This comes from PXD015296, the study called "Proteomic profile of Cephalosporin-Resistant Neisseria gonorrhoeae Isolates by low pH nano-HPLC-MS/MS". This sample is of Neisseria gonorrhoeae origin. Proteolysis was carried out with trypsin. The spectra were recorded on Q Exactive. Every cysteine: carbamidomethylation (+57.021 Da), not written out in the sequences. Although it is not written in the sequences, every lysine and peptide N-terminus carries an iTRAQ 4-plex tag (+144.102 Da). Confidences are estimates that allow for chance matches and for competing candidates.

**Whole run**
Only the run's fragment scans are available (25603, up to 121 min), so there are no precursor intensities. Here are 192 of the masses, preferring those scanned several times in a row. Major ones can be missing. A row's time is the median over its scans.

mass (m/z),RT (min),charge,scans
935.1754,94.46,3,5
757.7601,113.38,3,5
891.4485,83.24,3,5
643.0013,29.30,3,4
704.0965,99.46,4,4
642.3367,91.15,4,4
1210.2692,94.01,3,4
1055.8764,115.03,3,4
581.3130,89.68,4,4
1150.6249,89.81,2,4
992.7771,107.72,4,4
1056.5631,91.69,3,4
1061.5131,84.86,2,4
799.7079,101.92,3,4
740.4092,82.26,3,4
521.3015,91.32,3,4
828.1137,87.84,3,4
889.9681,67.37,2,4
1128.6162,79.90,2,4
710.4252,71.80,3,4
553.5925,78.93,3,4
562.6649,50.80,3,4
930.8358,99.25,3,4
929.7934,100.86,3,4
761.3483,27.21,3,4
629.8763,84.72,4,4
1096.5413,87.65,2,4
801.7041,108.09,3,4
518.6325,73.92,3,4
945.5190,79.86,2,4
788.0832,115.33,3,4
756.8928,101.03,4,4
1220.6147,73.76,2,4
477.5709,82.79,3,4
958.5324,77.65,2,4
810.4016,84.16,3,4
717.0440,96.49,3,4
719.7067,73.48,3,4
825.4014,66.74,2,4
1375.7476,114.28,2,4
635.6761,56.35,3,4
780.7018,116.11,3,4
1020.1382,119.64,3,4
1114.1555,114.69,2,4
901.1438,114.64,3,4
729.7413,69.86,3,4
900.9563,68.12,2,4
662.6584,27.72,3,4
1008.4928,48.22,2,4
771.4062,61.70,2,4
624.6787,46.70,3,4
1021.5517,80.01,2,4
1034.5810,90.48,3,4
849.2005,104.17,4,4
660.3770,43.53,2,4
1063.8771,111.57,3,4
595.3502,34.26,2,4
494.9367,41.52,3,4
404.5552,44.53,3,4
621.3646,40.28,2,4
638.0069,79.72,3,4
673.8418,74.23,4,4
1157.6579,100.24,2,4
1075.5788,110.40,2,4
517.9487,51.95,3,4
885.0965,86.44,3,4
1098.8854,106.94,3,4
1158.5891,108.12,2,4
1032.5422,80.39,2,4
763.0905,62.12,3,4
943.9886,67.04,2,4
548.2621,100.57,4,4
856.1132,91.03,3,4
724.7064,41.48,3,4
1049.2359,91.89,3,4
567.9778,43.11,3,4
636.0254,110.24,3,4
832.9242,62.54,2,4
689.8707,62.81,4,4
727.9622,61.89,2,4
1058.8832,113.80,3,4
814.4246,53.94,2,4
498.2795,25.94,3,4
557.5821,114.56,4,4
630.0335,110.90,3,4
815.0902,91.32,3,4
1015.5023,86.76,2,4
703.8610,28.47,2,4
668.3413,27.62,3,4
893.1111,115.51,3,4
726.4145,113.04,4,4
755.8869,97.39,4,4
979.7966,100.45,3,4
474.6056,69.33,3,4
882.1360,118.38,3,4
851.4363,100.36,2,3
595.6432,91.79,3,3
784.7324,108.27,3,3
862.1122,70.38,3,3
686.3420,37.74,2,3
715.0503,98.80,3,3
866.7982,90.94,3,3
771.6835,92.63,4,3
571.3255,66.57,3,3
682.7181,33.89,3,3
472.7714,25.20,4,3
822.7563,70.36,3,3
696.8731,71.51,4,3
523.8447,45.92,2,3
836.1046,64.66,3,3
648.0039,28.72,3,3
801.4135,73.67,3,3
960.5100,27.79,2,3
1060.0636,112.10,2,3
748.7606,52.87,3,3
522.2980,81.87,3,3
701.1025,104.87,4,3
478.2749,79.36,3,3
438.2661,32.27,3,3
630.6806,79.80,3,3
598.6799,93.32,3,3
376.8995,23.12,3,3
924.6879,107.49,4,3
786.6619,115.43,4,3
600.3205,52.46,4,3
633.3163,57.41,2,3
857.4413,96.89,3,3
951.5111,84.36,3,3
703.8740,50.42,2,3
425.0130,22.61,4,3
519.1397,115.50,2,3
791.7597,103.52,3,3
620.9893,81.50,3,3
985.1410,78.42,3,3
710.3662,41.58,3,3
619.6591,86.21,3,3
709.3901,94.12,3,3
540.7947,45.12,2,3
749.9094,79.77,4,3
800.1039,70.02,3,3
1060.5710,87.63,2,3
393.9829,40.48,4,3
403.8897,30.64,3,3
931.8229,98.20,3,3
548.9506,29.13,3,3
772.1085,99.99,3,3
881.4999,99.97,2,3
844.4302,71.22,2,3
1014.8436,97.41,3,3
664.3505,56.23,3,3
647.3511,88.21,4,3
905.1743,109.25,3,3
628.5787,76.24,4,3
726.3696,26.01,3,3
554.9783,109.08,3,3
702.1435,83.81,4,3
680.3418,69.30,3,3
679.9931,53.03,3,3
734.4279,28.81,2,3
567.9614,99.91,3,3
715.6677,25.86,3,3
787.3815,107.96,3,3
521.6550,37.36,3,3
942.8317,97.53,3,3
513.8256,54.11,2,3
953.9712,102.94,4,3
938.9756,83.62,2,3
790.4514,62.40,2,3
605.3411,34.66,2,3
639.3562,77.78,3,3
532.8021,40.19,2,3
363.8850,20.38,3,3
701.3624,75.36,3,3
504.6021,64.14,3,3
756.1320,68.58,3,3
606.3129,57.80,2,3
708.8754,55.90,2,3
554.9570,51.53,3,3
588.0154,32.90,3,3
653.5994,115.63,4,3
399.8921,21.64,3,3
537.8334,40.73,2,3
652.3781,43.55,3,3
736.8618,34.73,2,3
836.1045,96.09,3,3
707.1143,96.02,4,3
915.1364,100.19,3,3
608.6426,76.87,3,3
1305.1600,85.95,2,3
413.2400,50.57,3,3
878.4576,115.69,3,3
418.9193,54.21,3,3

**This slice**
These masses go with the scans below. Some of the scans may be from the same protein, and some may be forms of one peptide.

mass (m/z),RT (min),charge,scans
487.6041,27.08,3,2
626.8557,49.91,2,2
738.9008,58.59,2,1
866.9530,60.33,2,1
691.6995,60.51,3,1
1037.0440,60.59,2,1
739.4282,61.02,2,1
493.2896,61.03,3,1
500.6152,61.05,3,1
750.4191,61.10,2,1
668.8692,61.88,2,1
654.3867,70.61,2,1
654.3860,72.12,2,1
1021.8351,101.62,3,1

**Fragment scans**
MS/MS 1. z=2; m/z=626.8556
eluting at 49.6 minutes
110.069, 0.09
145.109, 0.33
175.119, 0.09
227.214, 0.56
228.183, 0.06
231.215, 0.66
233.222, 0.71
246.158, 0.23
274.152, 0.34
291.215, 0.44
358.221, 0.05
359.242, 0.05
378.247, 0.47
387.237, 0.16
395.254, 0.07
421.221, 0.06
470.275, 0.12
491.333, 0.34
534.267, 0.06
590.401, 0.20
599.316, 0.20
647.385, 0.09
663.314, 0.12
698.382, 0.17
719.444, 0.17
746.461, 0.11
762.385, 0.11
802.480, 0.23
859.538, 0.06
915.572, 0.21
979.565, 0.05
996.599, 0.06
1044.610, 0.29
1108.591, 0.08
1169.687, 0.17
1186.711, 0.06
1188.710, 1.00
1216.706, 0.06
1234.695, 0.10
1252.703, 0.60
Peak identities:
cleaved tag	145.109
a1	246.158
b1	274.152
y1	291.215
a2	359.242
y2	378.247
b2	387.237
b3-CH4SO	470.275
y3	491.333
b3	534.267
y4	590.401
b4-CH4SO	599.316
b4	663.314
b5-CH4SO	698.382
y5	719.444
b5	762.385
y6-CH4SO	802.480
y7	979.565
precursor	1252.703
Plausible peptides:
  ELM[+15.9949]EVLSK (prob. 99%)

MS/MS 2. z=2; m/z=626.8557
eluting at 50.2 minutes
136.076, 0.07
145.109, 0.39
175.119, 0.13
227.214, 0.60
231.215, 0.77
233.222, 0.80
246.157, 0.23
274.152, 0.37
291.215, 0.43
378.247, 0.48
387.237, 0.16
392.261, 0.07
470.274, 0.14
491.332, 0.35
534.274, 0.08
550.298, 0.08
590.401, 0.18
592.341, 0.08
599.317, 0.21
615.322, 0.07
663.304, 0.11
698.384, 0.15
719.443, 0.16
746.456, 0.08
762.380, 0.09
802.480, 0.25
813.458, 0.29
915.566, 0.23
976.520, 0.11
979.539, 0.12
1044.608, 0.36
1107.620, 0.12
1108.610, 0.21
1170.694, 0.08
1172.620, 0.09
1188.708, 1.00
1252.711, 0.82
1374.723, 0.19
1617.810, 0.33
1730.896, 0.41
Same precursor as scan 1. Shared peaks include scan 1's b2, b3, b5, y1, y2, y3, y4 and y5.
Peak identities:
cleaved tag	145.109
a1	246.157
b1	274.152
y1	291.215
y2	378.247
b2	387.237
b3-CH4SO	470.274
y3	491.332
b3	534.274
y4	590.401
b4-CH4SO	599.317
b5-CH4SO	698.384
y5	719.443
b5	762.380
y6-CH4SO	802.480
y7-CH4SO	915.566
precursor	1252.711
Plausible peptides:
  ELM[+15.9949]EVLSK (prob. 99%)
Probably co-isolated: IAGDNAGRYPNIGSGLR (3+, m/z 625.67): y1 175.119, b5 615.322, y8 813.458, y9 976.520, y13 1374.723, y16 1617.810

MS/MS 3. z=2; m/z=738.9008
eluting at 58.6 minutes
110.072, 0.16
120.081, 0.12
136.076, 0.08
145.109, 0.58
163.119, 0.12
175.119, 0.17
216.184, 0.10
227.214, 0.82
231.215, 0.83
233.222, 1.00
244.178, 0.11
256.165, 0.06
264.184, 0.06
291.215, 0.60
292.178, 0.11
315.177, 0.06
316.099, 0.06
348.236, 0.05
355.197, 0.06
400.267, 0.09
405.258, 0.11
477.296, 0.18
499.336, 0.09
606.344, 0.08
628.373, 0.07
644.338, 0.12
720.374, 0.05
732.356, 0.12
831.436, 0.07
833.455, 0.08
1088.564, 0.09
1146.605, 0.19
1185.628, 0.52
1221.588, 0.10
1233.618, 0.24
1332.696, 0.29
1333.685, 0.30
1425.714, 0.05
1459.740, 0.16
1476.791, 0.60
Peak identities:
cleaved tag	145.109
a1	216.184
b1	244.178
y1	291.215
a3	400.267
y2	477.296
y3	606.344
b5	644.338
y4	720.374
y5	833.455
y8	1146.605
y9	1233.618
precursor	1476.791
Plausible peptides:
  VSPTDINEWK (prob. 99%)

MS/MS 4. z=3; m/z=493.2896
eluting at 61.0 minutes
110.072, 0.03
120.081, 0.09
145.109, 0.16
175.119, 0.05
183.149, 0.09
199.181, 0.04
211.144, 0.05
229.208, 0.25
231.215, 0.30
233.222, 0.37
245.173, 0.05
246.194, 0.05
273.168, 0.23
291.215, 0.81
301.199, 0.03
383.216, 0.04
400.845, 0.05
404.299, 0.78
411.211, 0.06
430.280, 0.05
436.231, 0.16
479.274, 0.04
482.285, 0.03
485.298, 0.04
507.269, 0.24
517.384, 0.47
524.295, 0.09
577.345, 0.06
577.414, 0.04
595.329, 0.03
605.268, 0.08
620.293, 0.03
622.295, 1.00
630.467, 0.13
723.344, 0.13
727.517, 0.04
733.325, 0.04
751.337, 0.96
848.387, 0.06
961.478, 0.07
Peak identities:
cleaved tag	145.109
internal-PL-CO	183.149
internal-PL	211.144
a1	245.173
b1	273.168
y1	291.215
y2	404.299
b2	436.231
a3	479.274
b3	507.269
y3	517.384
b4-NH3	605.268
b4	622.295
y4	630.467
a5	723.344
y5	727.517
b5-H2O	733.325
b5	751.337
b6	848.387
b7	961.478
Plausible peptides:
  QYADEPLLLK (prob. 99%)

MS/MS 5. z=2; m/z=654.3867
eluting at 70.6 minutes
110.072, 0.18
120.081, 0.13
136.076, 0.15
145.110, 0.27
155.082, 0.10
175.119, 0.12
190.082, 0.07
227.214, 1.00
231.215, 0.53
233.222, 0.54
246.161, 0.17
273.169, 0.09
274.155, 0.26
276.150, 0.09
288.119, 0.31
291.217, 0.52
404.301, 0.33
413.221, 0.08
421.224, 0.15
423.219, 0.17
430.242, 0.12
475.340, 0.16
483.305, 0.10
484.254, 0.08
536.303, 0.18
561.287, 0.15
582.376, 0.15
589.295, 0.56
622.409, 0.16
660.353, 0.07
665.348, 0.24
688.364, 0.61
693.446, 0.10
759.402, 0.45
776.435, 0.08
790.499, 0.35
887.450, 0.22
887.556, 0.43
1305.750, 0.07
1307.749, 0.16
Peak identities:
immonium F	120.081
cleaved tag	145.110
a1	246.161
b1	274.155
y1	291.217
y2	404.301
internal-FPPA	413.221
b2	421.224
y3	475.340
y4	622.409
y5	693.446
y6	790.499
y7	887.556
Plausible peptides:
  EFPPAFALK (prob. 99%)

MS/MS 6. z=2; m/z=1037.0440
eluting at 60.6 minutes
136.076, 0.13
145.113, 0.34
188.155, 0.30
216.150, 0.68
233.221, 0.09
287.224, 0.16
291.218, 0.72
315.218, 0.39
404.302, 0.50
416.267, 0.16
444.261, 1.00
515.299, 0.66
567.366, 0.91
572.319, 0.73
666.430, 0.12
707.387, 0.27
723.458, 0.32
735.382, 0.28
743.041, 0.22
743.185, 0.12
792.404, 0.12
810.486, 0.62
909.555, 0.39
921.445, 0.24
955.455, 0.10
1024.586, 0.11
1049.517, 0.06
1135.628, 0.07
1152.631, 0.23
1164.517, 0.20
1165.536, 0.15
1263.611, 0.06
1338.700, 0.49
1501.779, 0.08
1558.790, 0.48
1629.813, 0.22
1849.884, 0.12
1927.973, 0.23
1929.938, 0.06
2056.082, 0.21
Peak identities:
immonium Y	136.076
a1	188.155
b1	216.150
a2	287.224
y1	291.218
b2	315.218
y2	404.302
a3	416.267
b3	444.261
b4	515.299
y3	567.366
b5	572.319
y4	666.430
a6	707.387
y5	723.458
b6	735.382
b7	792.404
y6	810.486
y7	909.555
b8	921.445
y8	1024.586
b9	1049.517
y9-NH3	1135.628
y9	1152.631
b10	1164.517
b11	1263.611
y11	1338.700
y12	1501.779
y13	1558.790
y14	1629.813
Plausible peptides:
  AVEAGYGEQDVSGVYLK (prob. 99%)

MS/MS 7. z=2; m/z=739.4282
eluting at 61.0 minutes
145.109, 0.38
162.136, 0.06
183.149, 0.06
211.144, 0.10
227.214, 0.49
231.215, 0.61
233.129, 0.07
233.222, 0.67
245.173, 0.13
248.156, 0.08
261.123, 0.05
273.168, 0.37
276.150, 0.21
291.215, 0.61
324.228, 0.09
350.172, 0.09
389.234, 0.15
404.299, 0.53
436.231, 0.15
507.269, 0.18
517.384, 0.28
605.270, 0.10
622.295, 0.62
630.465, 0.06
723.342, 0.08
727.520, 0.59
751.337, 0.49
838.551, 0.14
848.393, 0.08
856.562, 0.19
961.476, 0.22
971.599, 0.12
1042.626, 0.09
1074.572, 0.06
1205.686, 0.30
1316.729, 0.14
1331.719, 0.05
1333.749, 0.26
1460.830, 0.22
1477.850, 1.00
Same neutral mass as scan 4, in a different charge state and at about the same time. Shared peaks include that scan's b5, b6, b7, y1, y2, y3, y4 and y5.
Peak identities:
cleaved tag	145.109
internal-PL-CO	183.149
internal-PL	211.144
a1	245.173
b1	273.168
y1	291.215
internal-PLL	324.228
y2	404.299
b2	436.231
b3	507.269
y3	517.384
b4-NH3	605.270
b4	622.295
y4	630.465
a5	723.342
y5	727.520
b5	751.337
y6-H2O	838.551
b6	848.393
y6	856.562
b7	961.476
y8	1042.626
y9	1205.686
precursor	1477.850
Plausible peptides:
  QYADEPLLLK (prob. 99%)

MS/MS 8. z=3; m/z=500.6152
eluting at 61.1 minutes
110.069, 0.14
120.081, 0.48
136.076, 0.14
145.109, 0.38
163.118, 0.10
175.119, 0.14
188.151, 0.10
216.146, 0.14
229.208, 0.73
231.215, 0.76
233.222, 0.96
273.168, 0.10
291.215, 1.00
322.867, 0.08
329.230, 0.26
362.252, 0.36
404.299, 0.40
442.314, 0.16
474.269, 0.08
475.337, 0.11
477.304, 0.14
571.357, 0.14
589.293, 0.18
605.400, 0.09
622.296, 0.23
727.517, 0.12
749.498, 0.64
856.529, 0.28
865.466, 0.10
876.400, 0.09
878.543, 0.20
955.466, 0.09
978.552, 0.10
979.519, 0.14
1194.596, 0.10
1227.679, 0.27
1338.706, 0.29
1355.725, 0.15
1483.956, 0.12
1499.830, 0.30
Against scan 4, this peptide measures about 21.98 Da heavier. Recurring here: scan 4's b1, b4, y1, y2 and y5.
Peak identities:
immonium Y	136.076
cleaved tag	145.109
b1	273.168
y1	291.215
y2	404.299
b4	622.296
y5	727.517
y6	878.543
y9	1227.679
precursor	1499.830
Plausible peptides:
  QYADEPLLLK with a sodium ion in place of a proton (+21.982 Da); the site is not settled (prob. 90%)

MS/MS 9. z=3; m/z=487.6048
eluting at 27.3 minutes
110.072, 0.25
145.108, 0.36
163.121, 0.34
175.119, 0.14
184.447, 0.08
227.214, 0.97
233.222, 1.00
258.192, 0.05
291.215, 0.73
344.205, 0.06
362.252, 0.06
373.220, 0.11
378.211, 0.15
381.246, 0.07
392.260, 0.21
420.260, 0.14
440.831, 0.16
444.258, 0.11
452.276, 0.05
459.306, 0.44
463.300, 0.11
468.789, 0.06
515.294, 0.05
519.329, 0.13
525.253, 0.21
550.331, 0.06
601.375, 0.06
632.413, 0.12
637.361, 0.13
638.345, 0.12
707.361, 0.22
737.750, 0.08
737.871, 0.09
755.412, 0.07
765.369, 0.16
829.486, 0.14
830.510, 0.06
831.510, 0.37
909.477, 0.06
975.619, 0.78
Peak identities:
immonium H	110.072
cleaved tag	145.108
y1	291.215
y2	392.260
y3	463.300
b4	525.253
y4	550.331
y5	637.361
b5	638.345
b6-H2O	707.361
Plausible peptides:
  HGADISVSSATK (prob. 99%)

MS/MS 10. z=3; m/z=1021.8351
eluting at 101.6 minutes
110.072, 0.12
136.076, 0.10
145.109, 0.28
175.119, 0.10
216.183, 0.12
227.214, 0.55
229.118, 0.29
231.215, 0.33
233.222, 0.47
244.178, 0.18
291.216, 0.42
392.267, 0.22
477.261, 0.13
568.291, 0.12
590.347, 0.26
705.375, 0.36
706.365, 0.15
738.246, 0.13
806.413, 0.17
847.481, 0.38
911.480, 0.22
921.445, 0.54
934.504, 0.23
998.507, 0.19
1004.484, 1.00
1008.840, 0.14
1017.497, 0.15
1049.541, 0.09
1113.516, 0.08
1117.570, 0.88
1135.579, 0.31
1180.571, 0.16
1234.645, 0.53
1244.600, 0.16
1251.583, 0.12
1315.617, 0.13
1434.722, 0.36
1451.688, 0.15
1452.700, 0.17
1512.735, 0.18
Peak identities:
cleaved tag	145.109
internal-ID	229.118
y1	291.216
y2	392.267
b3	477.261
b4	590.347
b5	705.375
b6	806.413
y6-CH4SO	847.481
y6	911.480
b7	921.445
y7	998.507
b8-H2O	1004.484
y8-CH4SO	1049.541
y8	1113.516
b9-H2O	1117.570
b9	1135.579
b10	1234.645
y9	1244.600
y10	1315.617
b12	1434.722
y13-CH4SO	1452.700
Plausible peptides:
  QFGIDTDTIVEAIGGSAMDSPM[+15.9949]FQTK (prob. 99%)

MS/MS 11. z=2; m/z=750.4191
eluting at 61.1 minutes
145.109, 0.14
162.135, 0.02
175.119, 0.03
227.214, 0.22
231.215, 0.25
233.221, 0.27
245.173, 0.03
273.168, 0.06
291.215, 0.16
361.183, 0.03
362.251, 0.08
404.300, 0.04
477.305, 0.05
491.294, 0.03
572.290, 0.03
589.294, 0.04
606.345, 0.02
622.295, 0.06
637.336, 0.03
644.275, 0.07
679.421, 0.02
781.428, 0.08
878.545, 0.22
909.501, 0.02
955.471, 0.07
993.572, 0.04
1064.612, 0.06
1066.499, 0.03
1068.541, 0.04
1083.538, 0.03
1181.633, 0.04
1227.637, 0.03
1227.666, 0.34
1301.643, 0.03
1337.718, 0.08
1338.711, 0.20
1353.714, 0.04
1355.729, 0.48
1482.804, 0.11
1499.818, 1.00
Same neutral mass as scan 8, at another charge and at about the same time. The peaks in common include that scan's b1, b4, y1, y2, y6 and y9.
Peak identities:
cleaved tag	145.109
a1	245.173
b1	273.168
y1	291.215
y2	404.300
b4	622.295
y6	878.545
y7	993.572
y8	1064.612
y9	1227.666
Plausible peptides:
  QYADEPLLLK with a sodium ion in place of a proton (+21.982 Da) (unlocalised) (prob. 90%)

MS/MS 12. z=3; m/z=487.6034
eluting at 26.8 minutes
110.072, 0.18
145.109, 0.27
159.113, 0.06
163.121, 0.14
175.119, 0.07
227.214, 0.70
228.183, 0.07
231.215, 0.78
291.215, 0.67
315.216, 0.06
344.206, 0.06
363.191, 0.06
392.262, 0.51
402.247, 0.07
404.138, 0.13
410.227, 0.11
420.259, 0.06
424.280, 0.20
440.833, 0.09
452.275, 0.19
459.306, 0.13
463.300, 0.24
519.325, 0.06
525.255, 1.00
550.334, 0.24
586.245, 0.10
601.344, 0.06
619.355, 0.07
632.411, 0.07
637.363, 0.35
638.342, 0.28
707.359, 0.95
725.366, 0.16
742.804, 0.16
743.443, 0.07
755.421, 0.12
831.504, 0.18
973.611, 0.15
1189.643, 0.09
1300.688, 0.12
The same precursor as scan 9. Shared peaks include that scan's b4, b5, y1, y2, y3, y4 and y5.
Peak identities:
immonium H	110.072
cleaved tag	145.109
y1	291.215
b6^2	363.191
y2	392.262
b3	410.227
y3	463.300
b4	525.255
y4	550.334
y5-H2O	619.355
y5	637.363
b5	638.342
b6-H2O	707.359
b6	725.366
Plausible peptides:
  HGADISVSSATK (prob. 99%)

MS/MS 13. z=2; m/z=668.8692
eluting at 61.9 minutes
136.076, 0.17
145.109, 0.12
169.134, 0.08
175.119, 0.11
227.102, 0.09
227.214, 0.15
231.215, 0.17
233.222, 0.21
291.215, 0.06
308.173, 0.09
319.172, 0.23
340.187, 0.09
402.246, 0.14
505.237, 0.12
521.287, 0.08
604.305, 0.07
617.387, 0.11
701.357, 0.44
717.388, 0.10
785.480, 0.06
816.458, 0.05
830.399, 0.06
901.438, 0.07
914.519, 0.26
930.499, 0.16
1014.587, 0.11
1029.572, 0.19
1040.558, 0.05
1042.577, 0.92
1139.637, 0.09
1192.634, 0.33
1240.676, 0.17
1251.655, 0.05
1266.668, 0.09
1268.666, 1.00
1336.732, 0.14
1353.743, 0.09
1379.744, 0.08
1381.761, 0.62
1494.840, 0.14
Peak identities:
immonium Y	136.076
cleaved tag	145.109
y1	175.119
b1	308.173
y3	402.246
b3	521.287
y6	717.388
y7	816.458
y8	930.499
y9	1029.572
precursor	1336.732
Plausible peptides:
  YVNVSLDNIR (prob. 90%)

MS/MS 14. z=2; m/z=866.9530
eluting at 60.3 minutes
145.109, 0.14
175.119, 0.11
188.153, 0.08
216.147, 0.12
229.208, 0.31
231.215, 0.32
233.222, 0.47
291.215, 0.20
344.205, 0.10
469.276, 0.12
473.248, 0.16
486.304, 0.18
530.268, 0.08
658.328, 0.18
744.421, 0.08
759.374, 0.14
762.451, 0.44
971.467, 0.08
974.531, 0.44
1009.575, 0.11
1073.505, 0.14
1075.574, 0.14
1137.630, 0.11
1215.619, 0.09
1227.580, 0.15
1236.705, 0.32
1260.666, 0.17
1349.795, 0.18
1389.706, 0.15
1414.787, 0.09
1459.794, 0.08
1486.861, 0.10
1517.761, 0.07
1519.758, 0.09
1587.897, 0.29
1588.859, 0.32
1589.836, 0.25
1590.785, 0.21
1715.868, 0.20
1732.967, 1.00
Peak identities:
cleaved tag	145.109
y1	175.119
a1	188.153
b1	216.147
b2	344.205
y4-NH3	469.276
b3	473.248
y4	486.304
b4	530.268
b5	658.328
b6	759.374
y6	762.451
y8	974.531
y9	1075.574
y11	1260.666
y12	1389.706
y13	1517.761
Plausible peptides:
  AQEGQTPDYLPTLR (prob. 99%)

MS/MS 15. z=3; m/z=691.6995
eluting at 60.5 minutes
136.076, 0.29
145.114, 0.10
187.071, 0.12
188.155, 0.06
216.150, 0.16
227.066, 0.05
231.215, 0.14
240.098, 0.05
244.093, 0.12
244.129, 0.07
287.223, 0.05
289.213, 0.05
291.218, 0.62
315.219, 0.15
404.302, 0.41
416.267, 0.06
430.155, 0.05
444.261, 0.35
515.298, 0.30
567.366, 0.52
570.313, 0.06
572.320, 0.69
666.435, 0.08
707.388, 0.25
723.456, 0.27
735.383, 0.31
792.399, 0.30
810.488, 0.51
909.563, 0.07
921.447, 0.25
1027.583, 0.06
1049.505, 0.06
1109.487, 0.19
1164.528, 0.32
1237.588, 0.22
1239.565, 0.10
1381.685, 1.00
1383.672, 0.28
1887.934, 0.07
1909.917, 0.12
Same neutral mass as scan 6, in a different charge state and at about the same time. Shared peaks include that scan's b10, y1, y2, y3, y4, y5, y6 and y7.
Peak identities:
immonium Y	136.076
internal-GE	187.071
a1	188.155
b1	216.150
internal-QD	244.093
internal-VSG	244.129
a2	287.223
y1	291.218
b2	315.219
y2	404.302
a3	416.267
b3	444.261
b4	515.298
y3	567.366
b5	572.320
y4	666.435
a6	707.388
y5	723.456
b6	735.383
b7	792.399
y6	810.488
y7	909.563
b8	921.447
b9	1049.505
b10	1164.528
Plausible peptides:
  AVEAGYGEQDVSGVYLK (prob. 99%)

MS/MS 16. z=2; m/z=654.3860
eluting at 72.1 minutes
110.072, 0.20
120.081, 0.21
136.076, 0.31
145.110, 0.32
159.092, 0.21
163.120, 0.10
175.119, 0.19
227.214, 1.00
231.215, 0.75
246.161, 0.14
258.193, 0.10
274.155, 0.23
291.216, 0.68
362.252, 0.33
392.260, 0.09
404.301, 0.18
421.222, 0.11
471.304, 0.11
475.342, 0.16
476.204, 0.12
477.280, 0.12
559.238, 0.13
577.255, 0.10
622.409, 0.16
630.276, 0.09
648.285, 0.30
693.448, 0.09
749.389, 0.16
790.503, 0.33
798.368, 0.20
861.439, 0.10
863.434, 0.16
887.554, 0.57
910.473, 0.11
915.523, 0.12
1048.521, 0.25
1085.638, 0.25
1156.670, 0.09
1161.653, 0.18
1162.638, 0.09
Same precursor as scan 5, but 2 min later. Shared peaks include scan 5's b2, y1, y2, y3, y4, y5, y6 and y7.
Peak identities:
immonium F	120.081
cleaved tag	145.110
a1	246.161
b1	274.155
y1	291.216
y2	404.301
b2	421.222
y3	475.342
y4	622.409
y5	693.448
y6	790.503
y7	887.554
Plausible peptides:
  EFPPAFALK (prob. 99%)

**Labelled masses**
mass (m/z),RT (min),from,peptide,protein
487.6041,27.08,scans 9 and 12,HGADISVSSATK,metZ
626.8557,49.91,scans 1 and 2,ELM[+15.9949]EVLSK,minE
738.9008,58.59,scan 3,VSPTDINEWK,metZ
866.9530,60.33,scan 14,AQEGQTPDYLPTLR,minE
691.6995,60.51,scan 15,AVEAGYGEQDVSGVYLK,3-hydroxyacid dehydrogenase (A0AAQ1DZ98)
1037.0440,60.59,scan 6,AVEAGYGEQDVSGVYLK,3-hydroxyacid dehydrogenase (A0AAQ1DZ98)
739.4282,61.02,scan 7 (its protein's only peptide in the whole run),QYADEPLLLK,Adenylate cyclase (A0AB74EBN7) (rests on one peptide)
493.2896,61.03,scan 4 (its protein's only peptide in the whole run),QYADEPLLLK,Adenylate cyclase (A0AB74EBN7) (rests on one peptide)
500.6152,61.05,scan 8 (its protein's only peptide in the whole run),QYADEPLLLK + a sodium ion in place of a proton (+21.982 Da) (site open),Adenylate cyclase (A0AB74EBN7) (rests on one peptide)
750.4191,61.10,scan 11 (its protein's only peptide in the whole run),QYADEPLLLK + a sodium ion in place of a proton (+21.982 Da) (site open),Adenylate cyclase (A0AB74EBN7) (rests on one peptide)
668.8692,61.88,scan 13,YVNVSLDNIR,minE
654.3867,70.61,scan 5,EFPPAFALK,3-hydroxyacid dehydrogenase (A0AAQ1DZ98)
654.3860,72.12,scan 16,EFPPAFALK,3-hydroxyacid dehydrogenase (A0AAQ1DZ98)
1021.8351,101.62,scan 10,QFGIDTDTIVEAIGGSAMDSPM[+15.9949]FQTK,3-hydroxyacid dehydrogenase (A0AAQ1DZ98)

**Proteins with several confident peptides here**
- Scans 1, 2, 13 and 14: 3 peptides of Cell division topological specificity factor (minE, P58152). These scans cover residues 31-44 and 46-63 of its 87 residues.
- Scans 3, 9 and 12: 2 peptides of O-succinylhomoserine sulfhydrolase (metZ, A0A1D3GB95). These scans cover residues 131-140 and 196-207 of its 389 residues.
- Scans 5, 6, 10, 15 and 16: 3 peptides of 3-hydroxyacid dehydrogenase (E8M63_08885, A0AAQ1DZ98). These scans cover residues 195-220, 228-236 and 269-285 of its 289 residues.